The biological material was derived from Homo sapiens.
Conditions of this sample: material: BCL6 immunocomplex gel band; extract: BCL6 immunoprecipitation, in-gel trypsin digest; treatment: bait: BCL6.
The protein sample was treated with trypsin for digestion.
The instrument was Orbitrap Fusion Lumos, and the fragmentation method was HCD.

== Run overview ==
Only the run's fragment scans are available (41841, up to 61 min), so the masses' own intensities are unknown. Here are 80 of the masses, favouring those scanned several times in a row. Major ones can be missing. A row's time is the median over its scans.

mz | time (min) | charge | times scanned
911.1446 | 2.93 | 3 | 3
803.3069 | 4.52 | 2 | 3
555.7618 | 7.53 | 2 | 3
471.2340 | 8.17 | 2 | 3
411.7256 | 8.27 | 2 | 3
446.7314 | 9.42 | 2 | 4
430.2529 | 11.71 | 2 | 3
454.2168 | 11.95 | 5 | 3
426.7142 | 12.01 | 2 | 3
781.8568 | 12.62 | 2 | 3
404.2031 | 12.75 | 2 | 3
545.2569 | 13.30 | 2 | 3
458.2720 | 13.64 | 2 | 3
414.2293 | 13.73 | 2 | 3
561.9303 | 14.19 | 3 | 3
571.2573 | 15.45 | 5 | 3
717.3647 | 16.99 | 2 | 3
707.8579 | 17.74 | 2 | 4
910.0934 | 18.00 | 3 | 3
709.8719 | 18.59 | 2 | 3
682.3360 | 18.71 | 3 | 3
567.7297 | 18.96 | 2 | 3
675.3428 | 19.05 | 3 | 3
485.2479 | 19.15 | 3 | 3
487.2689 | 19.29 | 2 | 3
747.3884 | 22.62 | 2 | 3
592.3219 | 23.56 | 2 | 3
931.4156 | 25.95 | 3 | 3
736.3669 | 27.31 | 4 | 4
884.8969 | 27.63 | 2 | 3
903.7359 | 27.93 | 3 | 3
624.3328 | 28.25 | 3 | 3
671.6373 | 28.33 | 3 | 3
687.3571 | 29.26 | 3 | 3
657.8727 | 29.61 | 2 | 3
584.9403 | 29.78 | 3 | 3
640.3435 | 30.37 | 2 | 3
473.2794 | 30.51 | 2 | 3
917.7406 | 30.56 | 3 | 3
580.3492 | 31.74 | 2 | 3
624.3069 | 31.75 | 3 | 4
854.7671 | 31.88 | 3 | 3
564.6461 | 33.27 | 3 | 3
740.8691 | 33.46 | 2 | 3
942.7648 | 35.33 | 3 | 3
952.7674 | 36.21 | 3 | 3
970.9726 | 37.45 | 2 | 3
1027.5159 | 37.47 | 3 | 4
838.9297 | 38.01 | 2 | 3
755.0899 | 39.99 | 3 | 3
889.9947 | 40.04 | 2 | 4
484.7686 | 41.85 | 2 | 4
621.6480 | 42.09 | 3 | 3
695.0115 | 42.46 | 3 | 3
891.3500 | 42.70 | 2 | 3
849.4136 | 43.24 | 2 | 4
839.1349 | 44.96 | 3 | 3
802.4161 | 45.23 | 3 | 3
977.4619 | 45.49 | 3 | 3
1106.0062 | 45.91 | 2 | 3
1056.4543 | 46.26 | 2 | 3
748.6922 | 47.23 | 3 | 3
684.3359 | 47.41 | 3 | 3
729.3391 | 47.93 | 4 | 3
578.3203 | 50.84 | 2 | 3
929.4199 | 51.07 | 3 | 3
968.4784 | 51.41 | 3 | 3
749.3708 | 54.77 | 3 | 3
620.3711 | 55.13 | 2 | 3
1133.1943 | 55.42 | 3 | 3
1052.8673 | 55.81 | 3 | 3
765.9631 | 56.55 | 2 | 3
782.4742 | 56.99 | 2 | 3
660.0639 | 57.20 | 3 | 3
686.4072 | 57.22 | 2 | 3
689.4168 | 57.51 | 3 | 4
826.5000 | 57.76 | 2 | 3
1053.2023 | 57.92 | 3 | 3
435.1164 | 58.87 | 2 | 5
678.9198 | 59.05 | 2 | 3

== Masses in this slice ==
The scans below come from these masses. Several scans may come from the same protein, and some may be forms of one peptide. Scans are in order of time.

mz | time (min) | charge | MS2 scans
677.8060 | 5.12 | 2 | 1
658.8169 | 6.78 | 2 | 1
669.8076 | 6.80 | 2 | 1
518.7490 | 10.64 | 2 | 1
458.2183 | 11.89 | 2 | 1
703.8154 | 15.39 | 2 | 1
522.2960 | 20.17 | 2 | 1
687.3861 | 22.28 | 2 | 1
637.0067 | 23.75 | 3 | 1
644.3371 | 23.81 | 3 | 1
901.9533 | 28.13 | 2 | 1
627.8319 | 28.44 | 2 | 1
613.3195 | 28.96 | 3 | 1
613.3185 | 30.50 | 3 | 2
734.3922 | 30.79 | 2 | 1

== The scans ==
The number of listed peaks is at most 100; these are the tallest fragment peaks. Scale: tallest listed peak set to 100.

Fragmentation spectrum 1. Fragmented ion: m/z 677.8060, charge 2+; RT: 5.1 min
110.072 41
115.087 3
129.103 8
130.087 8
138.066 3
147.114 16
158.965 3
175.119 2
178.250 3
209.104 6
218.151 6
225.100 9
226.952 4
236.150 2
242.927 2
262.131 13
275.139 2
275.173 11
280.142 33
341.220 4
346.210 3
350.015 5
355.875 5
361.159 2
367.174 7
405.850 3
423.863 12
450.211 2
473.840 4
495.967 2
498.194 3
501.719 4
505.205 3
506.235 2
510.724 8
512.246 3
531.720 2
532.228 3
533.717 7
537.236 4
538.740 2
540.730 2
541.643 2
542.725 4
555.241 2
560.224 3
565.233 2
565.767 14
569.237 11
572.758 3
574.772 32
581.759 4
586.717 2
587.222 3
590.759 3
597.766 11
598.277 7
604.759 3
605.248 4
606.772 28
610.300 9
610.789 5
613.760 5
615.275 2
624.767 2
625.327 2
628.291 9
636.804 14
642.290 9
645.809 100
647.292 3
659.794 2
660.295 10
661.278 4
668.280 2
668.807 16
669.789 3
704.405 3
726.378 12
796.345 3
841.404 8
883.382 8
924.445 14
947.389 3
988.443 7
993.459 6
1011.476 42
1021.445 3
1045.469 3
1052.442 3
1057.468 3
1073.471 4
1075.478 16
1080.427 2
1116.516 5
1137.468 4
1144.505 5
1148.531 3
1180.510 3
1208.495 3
Possible peptides: unknown

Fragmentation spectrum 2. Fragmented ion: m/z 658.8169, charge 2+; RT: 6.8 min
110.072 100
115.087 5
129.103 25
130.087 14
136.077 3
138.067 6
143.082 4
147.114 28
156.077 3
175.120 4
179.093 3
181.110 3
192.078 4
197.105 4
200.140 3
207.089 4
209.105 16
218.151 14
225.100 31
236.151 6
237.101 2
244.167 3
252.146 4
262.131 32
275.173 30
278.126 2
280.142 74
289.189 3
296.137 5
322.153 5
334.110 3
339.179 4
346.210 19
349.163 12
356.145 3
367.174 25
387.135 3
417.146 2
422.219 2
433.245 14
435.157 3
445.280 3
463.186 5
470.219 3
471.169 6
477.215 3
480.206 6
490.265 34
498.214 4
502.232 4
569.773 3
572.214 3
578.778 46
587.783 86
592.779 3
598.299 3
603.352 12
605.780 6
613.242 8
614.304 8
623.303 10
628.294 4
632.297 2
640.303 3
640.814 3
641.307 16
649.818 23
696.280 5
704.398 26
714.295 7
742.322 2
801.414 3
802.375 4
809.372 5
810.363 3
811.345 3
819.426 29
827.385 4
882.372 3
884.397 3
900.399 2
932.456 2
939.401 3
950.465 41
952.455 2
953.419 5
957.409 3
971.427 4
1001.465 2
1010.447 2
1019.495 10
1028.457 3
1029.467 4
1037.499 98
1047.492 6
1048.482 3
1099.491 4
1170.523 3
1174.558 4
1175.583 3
Possible peptides:
* AAHSMDTLGSAGAK - confident, 99%
From: Acyl-CoA dehydrogenase family member 11 (ACAD11, Q709F0)
Peak annotations: 110.072 imm H; 1037.499 y11; 587.783 y12 2+; 280.142 b3; 578.778 y12-H2O 2+; 950.465 y10; 490.265 y6; 262.131 b3-H2O; 225.100 internal-HS; 275.173 y3; 819.426 y9; 147.114 y1; 704.398 y8; 367.174 b4; 129.103 y1-H2O; 649.818 p-H2O 2+; 346.210 y4; 209.105 internal-AH; 130.087 y1-NH3; 433.245 y5; 218.151 y2; 349.163 b4-H2O; 603.352 y7; 1019.495 y11-H2O; 623.303 y13 2+; 613.242 b6; 714.295 b7; 471.169 internal-HSMD; 480.206 b5-H2O; 696.280 b7-H2O; 809.372 b8-H2O; 953.419 b10-H2O; 296.137 internal-AHS; 115.087 a2; 1174.558 y12; 827.385 b8; 971.427 b10; 143.082 b2; 498.214 b5; 207.089 internal-HS-H2O; 339.179 a4; 197.105 internal-HS-CO; 1099.491 b12; 252.146 a3; 884.397 b9; 435.157 internal-SMDT; 1170.523 b13; 200.140 y2-H2O; 470.219 a5; 477.215 b10-H2O 2+; 334.110 internal-SMD; 181.110 internal-AH-CO; 801.414 y9-H2O; 278.126 internal-AHS-H2O; 932.456 y10-H2O

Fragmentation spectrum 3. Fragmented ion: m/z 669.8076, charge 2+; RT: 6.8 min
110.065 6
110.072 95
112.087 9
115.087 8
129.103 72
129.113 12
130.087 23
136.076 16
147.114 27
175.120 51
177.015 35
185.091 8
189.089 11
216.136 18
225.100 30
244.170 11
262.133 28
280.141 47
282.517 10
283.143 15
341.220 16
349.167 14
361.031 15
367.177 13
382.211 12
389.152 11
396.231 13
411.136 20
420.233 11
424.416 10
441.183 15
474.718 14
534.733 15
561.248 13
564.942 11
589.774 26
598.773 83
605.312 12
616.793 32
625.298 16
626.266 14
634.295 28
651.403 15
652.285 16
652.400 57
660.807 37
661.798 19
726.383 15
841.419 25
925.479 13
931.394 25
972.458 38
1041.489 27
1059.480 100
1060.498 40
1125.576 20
Relative to scan 2, this peptide measures about 21.98 Da heavier. Recurring here: scan 2's b3, b4 and y1. Moved by the same mass, divided by the ion's charge: that scan's y9 to 841.419, y10 to 972.458, y11 to 1059.480, y12 2+ to 598.773, y13 2+ to 634.295.
Possible peptides:
* AAHSMDTLGSAGAK with a sodium ion in place of a proton (+21.982 Da); the site is not settled - fairly confident, 90%
From: Acyl-CoA dehydrogenase family member 11 (ACAD11, Q709F0)
Peak annotations: 1059.480 y11; 110.072 imm H; 598.773 y12 2+; 129.103 y1-H2O; 280.141 b3; 972.458 y10; 660.807 p-H2O 2+; 225.100 internal-HS; 262.133 b3-H2O; 634.295 y13 2+; 1041.489 y11-H2O; 147.114 y1; 589.774 y12-H2O 2+; 841.419 y9; 130.087 y1-NH3; 625.298 y13-H2O 2+; 349.167 b4-H2O; 367.177 b4; 561.248 b12 2+; 115.087 a2

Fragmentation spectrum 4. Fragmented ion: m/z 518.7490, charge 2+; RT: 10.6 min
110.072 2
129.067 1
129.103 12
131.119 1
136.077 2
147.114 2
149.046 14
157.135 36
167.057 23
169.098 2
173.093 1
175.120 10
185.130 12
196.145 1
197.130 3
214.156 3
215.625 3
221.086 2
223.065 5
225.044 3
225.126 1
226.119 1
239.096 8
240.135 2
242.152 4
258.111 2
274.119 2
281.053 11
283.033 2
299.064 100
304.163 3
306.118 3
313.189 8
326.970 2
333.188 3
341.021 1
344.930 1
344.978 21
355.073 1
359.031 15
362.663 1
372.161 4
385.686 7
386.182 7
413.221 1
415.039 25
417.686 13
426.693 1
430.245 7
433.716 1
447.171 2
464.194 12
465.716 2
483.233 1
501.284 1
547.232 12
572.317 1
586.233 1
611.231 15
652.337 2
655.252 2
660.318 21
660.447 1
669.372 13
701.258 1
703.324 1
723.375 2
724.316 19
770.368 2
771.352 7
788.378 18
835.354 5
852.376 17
Possible peptides:
* ALQIM[Oxidation]C[Carbamidomethyl]ER - confident, 99%
From: Acyl-CoA dehydrogenase family member 11 (ACAD11, Q709F0)
Peak annotations: 157.135 a2; 660.318 y5-CH4SO; 724.316 y5; 788.378 y6-CH4SO; 852.376 y6; 611.231 y4; 417.686 y6-H2O 2+; 464.194 y3; 547.232 y4-CH4SO; 185.130 b2; 175.120 y1; 313.189 b3; 835.354 y6-NH3; 306.118 y4 2+; 304.163 y2; 447.171 y3-NH3; 274.119 y4-CH4SO 2+; 483.233 y7 2+; 362.663 y5 2+; 426.693 y6 2+

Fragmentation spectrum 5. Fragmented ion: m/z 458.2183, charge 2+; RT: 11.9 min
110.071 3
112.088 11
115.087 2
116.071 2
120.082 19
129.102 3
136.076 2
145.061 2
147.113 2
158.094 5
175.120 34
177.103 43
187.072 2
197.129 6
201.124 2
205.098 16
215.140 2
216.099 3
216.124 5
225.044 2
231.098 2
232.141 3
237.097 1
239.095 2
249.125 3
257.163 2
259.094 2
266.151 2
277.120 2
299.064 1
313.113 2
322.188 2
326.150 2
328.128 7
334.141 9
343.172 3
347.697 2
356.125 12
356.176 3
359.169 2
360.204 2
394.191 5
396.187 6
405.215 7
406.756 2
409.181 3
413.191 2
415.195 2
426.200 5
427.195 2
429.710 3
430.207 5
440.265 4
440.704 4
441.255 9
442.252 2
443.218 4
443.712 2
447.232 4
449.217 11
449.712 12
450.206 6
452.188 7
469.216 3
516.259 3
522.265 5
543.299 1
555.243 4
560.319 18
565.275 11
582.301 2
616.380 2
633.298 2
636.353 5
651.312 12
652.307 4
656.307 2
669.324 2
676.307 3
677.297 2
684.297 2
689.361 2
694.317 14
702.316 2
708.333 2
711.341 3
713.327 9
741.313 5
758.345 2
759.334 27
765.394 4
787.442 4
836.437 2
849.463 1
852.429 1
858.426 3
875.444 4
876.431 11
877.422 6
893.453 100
Possible peptides:
* GFEISQGR plus a sodium ion in place of a proton (+21.982 Da), site not determined - fairly confident, 90%
From: Acyl-CoA dehydrogenase family member 11 (ACAD11, Q709F0)
Peak annotations: 177.103 a2; 175.120 y1; 120.082 imm F; 560.319 y5; 205.098 b2; 694.317 y6-NH3; 356.125 b3; 449.712 p-NH3 2+; 112.088 imm R-NH3; 449.217 p-H2O 2+; 713.327 a7; 328.128 a3; 741.313 b7; 158.094 y1-NH3; 430.207 y4-NH3; 447.232 y4; 232.141 y2; 469.216 b4; 429.710 y7 2+; 356.176 y6 2+; 858.426 y7; 711.341 y6; 343.172 y3-NH3; 656.307 a6; 684.297 b6; 360.204 y3; 543.299 y5-NH3

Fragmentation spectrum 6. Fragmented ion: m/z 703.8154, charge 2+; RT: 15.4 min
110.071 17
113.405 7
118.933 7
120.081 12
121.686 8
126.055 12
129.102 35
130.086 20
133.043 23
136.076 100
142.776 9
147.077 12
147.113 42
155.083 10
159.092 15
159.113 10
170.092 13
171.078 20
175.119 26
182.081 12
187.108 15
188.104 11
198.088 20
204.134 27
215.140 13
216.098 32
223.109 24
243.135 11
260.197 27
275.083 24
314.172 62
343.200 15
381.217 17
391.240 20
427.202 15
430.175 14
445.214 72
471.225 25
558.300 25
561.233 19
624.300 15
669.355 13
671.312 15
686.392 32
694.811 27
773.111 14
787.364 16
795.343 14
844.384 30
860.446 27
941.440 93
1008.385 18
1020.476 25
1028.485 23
Possible peptides:
* QSYSPGYQDFSK - confident, 99%
From: Centrosomal protein of 85 kDa-like (CEP85L, Q5SZL2)
Peak annotations: 136.076 imm Y; 941.440 y8; 147.113 y1; 129.102 y1-H2O; 216.098 b2; 844.384 y7; 694.811 p-H2O 2+; 471.225 y8 2+; 198.088 b2-H2O; 130.086 y1-NH3; 561.233 internal-PGYQD; 381.217 y3; 787.364 y6; 624.300 y5; 120.081 imm F; 188.104 a2

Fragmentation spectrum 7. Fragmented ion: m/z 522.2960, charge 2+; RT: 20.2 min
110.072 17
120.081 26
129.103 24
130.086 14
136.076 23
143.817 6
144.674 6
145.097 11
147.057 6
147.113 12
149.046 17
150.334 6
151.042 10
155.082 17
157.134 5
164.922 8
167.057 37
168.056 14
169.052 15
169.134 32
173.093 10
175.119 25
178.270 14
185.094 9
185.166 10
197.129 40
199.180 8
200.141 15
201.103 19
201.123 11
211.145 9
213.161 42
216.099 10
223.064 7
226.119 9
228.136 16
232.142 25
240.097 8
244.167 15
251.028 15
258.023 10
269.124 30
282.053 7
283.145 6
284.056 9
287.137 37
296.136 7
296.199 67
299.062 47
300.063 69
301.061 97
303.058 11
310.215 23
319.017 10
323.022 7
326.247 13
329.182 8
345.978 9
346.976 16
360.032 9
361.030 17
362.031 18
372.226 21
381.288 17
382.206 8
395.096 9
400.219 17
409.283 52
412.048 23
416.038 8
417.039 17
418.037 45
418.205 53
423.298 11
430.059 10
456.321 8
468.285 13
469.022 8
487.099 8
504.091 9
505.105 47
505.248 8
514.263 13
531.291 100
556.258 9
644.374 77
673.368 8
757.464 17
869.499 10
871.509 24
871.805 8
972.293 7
Possible peptides:
* ATNLILGEGR - confident, 99%
From: Acyl-CoA dehydrogenase family member 11 (ACAD11, Q709F0)
Peak annotations: 531.291 y5; 644.374 y6; 418.205 y4; 287.137 b3; 269.124 b3-H2O; 175.119 y1; 232.142 y2; 871.509 y8; 372.226 a4; 400.219 b4; 757.464 y7; 155.082 b2-H2O; 514.263 y5-NH3; 145.097 a2; 173.093 b2; 329.182 internal-TNL; 382.206 b4-H2O

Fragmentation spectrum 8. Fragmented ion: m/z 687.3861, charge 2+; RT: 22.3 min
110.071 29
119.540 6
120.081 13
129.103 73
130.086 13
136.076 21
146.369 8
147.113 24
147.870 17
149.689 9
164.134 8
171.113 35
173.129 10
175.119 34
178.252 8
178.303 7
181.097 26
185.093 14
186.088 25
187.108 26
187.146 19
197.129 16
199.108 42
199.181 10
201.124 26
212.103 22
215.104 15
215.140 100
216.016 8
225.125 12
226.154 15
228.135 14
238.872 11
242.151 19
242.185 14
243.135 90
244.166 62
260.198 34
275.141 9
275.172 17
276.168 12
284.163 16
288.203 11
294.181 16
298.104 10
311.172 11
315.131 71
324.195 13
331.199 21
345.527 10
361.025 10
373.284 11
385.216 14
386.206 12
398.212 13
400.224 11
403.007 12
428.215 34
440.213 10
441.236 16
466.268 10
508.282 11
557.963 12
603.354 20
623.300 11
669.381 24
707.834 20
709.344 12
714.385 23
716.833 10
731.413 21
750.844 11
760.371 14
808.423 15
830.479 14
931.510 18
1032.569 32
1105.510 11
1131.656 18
Possible peptides:
* ELVTTVQSLQQK - confident, 99%
From: Centrosomal protein of 85 kDa-like (CEP85L, Q5SZL2)
Peak annotations: 215.140 a2; 243.135 b2; 129.103 y1-H2O; 1032.569 y9; 147.113 y1; 714.385 y6-NH3; 731.413 y6; 603.354 y5; 1131.656 y10; 931.510 y8; 275.172 y2; 830.479 y7; 130.086 y1-NH3; 324.195 b3-H2O; 225.125 b2-H2O; 386.206 y3-NH3; 508.282 y9-NH3 2+; 466.268 y8 2+

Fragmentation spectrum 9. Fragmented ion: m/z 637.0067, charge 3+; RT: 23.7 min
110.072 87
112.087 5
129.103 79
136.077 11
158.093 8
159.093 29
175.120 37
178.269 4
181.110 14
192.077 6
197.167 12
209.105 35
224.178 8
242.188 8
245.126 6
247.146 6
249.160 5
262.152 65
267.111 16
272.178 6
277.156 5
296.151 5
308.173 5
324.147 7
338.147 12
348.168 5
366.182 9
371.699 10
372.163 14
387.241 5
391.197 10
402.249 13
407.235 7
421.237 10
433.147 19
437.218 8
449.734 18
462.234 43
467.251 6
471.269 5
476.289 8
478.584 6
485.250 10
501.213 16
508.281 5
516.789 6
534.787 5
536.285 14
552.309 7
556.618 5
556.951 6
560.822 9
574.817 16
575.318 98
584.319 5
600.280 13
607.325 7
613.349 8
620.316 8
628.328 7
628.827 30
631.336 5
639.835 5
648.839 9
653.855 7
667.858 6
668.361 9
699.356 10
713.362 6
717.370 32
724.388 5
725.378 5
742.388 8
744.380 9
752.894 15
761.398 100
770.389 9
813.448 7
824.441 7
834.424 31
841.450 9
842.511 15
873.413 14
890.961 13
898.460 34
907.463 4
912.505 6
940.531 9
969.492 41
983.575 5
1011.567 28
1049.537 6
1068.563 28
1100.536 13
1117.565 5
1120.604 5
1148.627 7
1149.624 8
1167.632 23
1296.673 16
Possible peptides:
* KLYAHEVVAHWIAESR - confident, 99%
From: Acyl-CoA dehydrogenase family member 11 (ACAD11, Q709F0)
Peak annotations: 761.398 y6; 575.318 y5; 110.072 imm H; 262.152 y2; 462.234 y4; 969.492 y8; 175.120 y1; 209.105 internal-AH; 898.460 y7; 717.370 y12 2+; 834.424 y14 2+; 159.093 imm W; 1011.567 b9; 1068.563 y9; 1167.632 y10; 449.734 y7 2+; 267.111 internal-HE; 574.817 b10 2+; 501.213 internal-YAHE; 1296.673 y11; 752.894 y13 2+; 181.110 internal-AH-CO; 890.961 y15 2+; 338.147 internal-AHE; 136.077 imm Y; 371.699 b6 2+; 485.250 y8 2+; 421.237 b7 2+; 391.197 y3; 668.361 b11 2+ isotope; 940.531 b8; 366.182 internal-HEV; 744.380 y6-NH3; 648.839 y11 2+; 224.178 b2-H2O; 742.388 b6; 613.349 b5; 158.093 y1-NH3; 437.218 internal-AHEV; 476.289 b4; 1149.624 y10-H2O; 242.188 b2; 1148.627 b10; 824.441 b14 2+; 324.147 internal-HW; 667.858 b11 2+; 245.126 y2-NH3; 556.951 y14 3+ isotope; 631.336 p-NH3 3+; 639.835 y11-H2O 2+; 308.173 internal-VAH; 387.241 b3-H2O; 584.319 y10 2+; 348.168 internal-HEV-H2O; 249.160 internal-LY-CO; 556.618 y14 3+; 983.575 a9; 112.087 imm R-NH3; 277.156 internal-LY; 296.151 internal-HW-CO; 534.787 y9 2+

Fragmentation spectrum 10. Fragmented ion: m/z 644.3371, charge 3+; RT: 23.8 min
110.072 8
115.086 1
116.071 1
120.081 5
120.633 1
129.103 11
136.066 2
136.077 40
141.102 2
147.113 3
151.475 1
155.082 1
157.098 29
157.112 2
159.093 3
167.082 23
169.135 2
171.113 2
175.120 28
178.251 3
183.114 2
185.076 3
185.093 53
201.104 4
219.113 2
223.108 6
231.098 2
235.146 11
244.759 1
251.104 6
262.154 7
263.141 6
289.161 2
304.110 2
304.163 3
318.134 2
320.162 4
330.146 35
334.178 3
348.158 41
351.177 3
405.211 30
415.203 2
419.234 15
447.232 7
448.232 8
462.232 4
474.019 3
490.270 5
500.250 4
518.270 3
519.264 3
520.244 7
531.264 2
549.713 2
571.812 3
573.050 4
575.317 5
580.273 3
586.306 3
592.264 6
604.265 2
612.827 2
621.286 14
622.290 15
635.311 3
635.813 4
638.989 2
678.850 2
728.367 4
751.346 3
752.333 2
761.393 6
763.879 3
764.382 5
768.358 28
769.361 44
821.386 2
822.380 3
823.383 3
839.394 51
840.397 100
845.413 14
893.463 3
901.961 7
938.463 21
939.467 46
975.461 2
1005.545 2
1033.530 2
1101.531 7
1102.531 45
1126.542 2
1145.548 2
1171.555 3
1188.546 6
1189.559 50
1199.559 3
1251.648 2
Possible peptides:
* KLYAHEVVAHWIAESR with a sodium ion in place of a proton (+21.982 Da); the site is not settled - tentative, 40%
* another sequence or form - tentative, 60%
From: Acyl-CoA dehydrogenase family member 11 (ACAD11, Q709F0), if the peptide is right
Peak annotations: 136.077 imm Y; 175.120 y1; 845.413 y14 2+; 110.072 imm H; 901.961 y15 2+; 262.154 y2; 223.108 y4-NH3 2+; 761.393 y6; 575.317 y5; 764.382 b6; 728.367 y12 2+; 462.232 y4; 763.879 y13 2+; 159.093 imm W; 678.850 b11 2+; 1033.530 b9

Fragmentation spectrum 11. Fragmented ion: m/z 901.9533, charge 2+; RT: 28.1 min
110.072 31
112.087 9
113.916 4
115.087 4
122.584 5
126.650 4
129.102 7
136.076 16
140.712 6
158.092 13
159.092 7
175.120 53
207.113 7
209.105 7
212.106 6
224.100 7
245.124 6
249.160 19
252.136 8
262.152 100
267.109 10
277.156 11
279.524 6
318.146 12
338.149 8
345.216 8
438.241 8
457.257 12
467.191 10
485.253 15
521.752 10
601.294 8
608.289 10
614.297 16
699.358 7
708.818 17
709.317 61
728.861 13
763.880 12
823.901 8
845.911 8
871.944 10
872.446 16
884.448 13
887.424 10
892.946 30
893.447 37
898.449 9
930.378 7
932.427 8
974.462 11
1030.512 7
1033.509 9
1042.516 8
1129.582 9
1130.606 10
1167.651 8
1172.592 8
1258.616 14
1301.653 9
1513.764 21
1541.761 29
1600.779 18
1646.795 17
Possible peptides:
* LYAHEVVAHWIAESR with a sodium ion in place of a proton (+21.982 Da); the site is not settled - tentative, 40%
* another sequence or form - tentative, 60%
From: Acyl-CoA dehydrogenase family member 11 (ACAD11, Q709F0), if the peptide is right
Peak annotations: 262.152 y2; 175.120 y1; 893.447 p-NH3 2+; 110.072 imm H; 892.946 p-H2O 2+; 1541.761 b13; 1513.764 a13; 249.160 a2; 136.076 imm Y; 485.253 b4; 158.092 y1-NH3; 763.880 y13 2+; 457.257 a4; 277.156 b2; 112.087 imm R-NH3; 898.449 y7; 1042.516 b9; 209.105 internal-AH; 159.092 imm W; 245.124 y2-NH3

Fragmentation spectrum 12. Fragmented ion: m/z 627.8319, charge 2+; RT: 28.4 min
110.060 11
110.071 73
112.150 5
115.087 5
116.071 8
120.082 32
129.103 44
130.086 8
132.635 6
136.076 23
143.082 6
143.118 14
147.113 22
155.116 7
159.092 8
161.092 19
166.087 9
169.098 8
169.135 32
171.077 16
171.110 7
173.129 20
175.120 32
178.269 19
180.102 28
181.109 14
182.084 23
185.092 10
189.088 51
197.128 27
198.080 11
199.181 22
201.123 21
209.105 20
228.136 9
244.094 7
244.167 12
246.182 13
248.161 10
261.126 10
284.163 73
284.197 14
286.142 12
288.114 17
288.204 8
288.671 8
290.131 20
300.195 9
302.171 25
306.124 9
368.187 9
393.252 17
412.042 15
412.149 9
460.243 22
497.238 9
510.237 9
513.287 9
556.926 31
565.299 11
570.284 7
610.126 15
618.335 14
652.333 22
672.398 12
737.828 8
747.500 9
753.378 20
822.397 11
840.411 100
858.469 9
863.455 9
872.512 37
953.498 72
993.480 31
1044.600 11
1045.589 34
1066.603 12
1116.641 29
Possible peptides:
* TSILSTSGDFVK - confident, 99%
From: BRCA1-associated RING domain protein 1 (BARD1, Q99728)
Peak annotations: 840.411 y8; 284.163 b3-H2O; 953.498 y9; 189.088 b2; 129.103 y1-H2O; 120.082 imm F; 302.171 b3; 652.333 y6; 147.113 y1; 753.378 y7; 161.092 a2; 393.252 y3; 171.077 b2-H2O; 246.182 y2; 565.299 y5; 822.397 y8-H2O; 368.187 y7-H2O 2+; 130.086 y1-NH3

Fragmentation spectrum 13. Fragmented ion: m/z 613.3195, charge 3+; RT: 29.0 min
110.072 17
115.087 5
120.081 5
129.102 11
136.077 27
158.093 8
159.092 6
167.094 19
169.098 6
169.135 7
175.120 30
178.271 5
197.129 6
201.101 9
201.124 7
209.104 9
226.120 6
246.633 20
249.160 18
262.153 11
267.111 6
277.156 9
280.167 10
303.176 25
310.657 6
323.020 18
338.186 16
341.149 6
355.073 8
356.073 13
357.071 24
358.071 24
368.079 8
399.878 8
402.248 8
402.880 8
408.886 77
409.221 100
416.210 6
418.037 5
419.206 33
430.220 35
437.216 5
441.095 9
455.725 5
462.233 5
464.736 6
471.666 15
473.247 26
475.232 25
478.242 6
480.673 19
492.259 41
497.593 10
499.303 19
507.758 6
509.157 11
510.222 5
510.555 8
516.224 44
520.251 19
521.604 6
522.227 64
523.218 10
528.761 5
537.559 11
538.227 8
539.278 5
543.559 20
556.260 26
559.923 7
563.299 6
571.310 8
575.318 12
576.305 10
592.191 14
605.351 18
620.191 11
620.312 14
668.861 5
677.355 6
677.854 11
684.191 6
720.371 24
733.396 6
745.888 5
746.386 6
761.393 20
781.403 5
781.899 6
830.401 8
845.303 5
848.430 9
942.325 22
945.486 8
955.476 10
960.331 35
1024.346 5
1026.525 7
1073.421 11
Possible peptides:
* LYAHEVVAH[Carbamidomethyl]WIAESR - tentative, 40%
* another sequence or form - tentative, 60%
From: Acyl-CoA dehydrogenase family member 11 (ACAD11, Q709F0), if the peptide is right
Peak annotations: 175.120 y1; 136.077 imm Y; 761.393 y6; 249.160 a2; 110.072 imm H; 575.318 y5; 262.153 y2; 497.593 y12 3+; 955.476 y7; 277.156 b2; 158.093 y1-NH3; 1026.525 y8; 781.899 y13 2+ isotope; 478.242 y7 2+; 677.355 y11 2+; 746.386 y12 2+ isotope; 563.299 y9 2+; 159.092 imm W; 539.278 b9 2+; 781.403 y13 2+; 462.233 y4; 745.888 y12 2+

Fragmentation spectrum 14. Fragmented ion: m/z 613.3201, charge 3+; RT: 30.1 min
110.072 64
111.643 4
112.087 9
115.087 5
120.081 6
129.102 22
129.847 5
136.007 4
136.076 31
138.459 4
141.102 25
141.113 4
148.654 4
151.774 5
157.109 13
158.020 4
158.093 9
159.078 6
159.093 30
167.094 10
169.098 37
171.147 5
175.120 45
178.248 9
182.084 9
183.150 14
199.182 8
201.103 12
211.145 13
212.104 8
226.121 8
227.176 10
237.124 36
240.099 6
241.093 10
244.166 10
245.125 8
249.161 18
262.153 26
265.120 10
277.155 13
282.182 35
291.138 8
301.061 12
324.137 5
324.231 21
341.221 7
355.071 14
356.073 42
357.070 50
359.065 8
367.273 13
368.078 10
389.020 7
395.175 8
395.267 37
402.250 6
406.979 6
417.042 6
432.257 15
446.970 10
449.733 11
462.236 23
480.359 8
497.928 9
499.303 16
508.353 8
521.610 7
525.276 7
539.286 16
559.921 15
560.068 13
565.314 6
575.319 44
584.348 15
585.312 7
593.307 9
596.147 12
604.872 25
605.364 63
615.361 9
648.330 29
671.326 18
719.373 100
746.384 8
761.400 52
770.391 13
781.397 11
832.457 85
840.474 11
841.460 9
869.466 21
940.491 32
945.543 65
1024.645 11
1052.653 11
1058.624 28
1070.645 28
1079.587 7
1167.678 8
Possible peptides:
* LYAH[Carbamidomethyl]EVVAHWIAESR - doubtful, 25%
* LYAHE[Carbamidomethyl]VVAHWIAESR - doubtful, 15%
* another sequence or form - tentative, 60%
The site of the modification is ambiguous.
From: Acyl-CoA dehydrogenase family member 11 (ACAD11, Q709F0), if the peptide is right
Peak annotations (first sequence): 110.072 imm H; 761.400 y6; 175.120 y1; 575.319 y5; 940.491 b8; 136.076 imm Y; 159.093 imm W; 262.153 y2; 462.236 y4; 869.466 b7; 249.161 a2; 671.326 b5; 539.286 b9 2+; 277.155 b2; 157.109 y1-H2O; 770.391 b6; 449.733 y7 2+; 781.397 y13 2+; 112.087 imm R-NH3; 158.093 y1-NH3; 841.460 a7; 245.125 y2-NH3

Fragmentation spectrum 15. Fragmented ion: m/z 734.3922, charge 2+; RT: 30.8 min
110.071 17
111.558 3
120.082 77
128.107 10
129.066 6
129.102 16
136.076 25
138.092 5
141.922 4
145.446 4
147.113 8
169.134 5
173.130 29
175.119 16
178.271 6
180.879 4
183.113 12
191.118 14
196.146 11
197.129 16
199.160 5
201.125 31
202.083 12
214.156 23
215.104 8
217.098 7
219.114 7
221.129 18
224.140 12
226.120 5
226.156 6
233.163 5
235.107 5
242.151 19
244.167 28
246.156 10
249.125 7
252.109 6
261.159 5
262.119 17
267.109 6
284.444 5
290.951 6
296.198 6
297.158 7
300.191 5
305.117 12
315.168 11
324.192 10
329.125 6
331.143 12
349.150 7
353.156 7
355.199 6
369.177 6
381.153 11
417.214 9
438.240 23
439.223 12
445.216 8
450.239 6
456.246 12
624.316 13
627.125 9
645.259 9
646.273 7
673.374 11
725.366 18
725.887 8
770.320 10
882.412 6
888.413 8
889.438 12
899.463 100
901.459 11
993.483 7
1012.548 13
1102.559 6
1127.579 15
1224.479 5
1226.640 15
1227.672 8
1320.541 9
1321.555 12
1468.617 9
Possible peptides:
* QLVDIPEGQLEAR - confident, 99%
From: Sulfhydryl oxidase 1 (QSOX1, O00391)
Peak annotations: 899.463 y8; 438.240 b4-H2O; 214.156 a2; 242.151 b2; 175.119 y1; 1127.579 y10; 1226.640 y11; 1012.548 y9; 456.246 b4; 439.223 b4-NH3; 224.140 b2-H2O; 673.374 y6; 324.192 b3-NH3; 246.156 y2; 725.887 p-NH3 2+; 450.239 y8 2+

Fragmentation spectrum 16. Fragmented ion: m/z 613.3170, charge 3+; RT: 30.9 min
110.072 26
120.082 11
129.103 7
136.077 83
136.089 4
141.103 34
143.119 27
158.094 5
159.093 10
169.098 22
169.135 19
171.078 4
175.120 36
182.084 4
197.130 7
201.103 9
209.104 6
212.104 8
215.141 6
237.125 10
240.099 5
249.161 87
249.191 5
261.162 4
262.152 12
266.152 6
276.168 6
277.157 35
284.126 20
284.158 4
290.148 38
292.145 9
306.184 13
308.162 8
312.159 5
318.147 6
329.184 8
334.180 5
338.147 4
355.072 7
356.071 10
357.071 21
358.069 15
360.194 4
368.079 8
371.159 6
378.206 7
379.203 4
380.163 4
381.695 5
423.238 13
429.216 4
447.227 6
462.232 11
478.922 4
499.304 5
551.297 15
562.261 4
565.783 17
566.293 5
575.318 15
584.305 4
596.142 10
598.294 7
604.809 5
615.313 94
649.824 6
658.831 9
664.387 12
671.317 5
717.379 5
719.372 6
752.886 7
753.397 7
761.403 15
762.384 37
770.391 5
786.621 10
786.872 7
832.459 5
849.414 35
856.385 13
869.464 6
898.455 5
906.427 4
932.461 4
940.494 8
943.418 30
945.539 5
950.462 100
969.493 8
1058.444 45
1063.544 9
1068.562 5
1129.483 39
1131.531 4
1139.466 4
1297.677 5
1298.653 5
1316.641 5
Relative to scan 9, the neutral mass is about 71.07 Da lighter. The peaks in common include scan 9's y4, y5, y6, y7, y8, y9, y12 2+ and y13 2+. Shifted by that mass: scan 9's b6 to 671.317 (b5 here), b8 to 869.464 (b7 here), b9 to 940.494 (b8 here).
Possible peptides:
* [Carbamidomethyl]-LYAHEVVAHWIAESR - tentative, 55%
* LYAH[Carbamidomethyl]EVVAHWIAESR - doubtful, 5%
* another sequence or form - tentative, 40%
The site of the modification is ambiguous.
From: Acyl-CoA dehydrogenase family member 11 (ACAD11, Q709F0), if the peptide is right
Peak annotations (first sequence): 136.077 imm Y; 175.120 y1; 143.119 a1; 110.072 imm H; 761.403 y6; 575.318 y5; 306.184 a2; 262.152 y2; 462.232 y4; 159.093 imm W; 940.494 b8; 969.493 y8; 752.886 y13 2+; 869.464 b7; 1068.562 y9; 671.317 b5; 898.455 y7; 334.180 b2; 770.391 b6; 717.379 y12 2+; 158.094 y1-NH3; 338.147 internal-AHE

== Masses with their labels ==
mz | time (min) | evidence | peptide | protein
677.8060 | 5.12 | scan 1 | not assigned | -
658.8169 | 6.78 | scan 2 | AAHSMDTLGSAGAK | ACAD11
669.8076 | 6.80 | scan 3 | AAHSMDTLGSAGAK with a sodium ion in place of a proton (+21.982 Da) (unlocalised) | ACAD11
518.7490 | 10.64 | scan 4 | ALQIM[Oxidation]C[Carbamidomethyl]ER | ACAD11
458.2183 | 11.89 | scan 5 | GFEISQGR with a sodium ion in place of a proton (+21.982 Da) (unlocalised) | ACAD11
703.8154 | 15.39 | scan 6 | QSYSPGYQDFSK | CEP85L
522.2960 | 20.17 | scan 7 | ATNLILGEGR | ACAD11
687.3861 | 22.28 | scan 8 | ELVTTVQSLQQK | CEP85L
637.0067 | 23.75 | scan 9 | KLYAHEVVAHWIAESR | ACAD11
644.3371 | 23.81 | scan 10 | KLYAHEVVAHWIAESR + a sodium ion in place of a proton (+21.982 Da) (site open) (only a guess) | ACAD11, if the peptide is right
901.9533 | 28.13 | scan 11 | LYAHEVVAHWIAESR + a sodium ion in place of a proton (+21.982 Da) (site open) (only a guess) | ACAD11, if the peptide is right
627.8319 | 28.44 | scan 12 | TSILSTSGDFVK | BARD1
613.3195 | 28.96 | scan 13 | LYAHEVVAH[Carbamidomethyl]WIAESR (only a guess) | ACAD11, if the peptide is right
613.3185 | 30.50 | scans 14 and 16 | [Carbamidomethyl]-LYAHEVVAHWIAESR (uncertain) | ACAD11, if the peptide is right
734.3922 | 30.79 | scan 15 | QLVDIPEGQLEAR | QSOX1

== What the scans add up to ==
- Scans 2, 3, 4, 5, 7 and 9: 5 peptides of Acyl-CoA dehydrogenase family member 11 (ACAD11, Q709F0). These scans cover residues 610-627, 646-653, 663-678 and 691-704 of its 780 residues. Scans 10, 11, 13, 14 and 16 may belong here too.
- Scans 6 and 8: 2 peptides of Centrosomal protein of 85 kDa-like (CEP85L, Q5SZL2). These scans cover residues 348-359 and 575-586 of its 805 residues.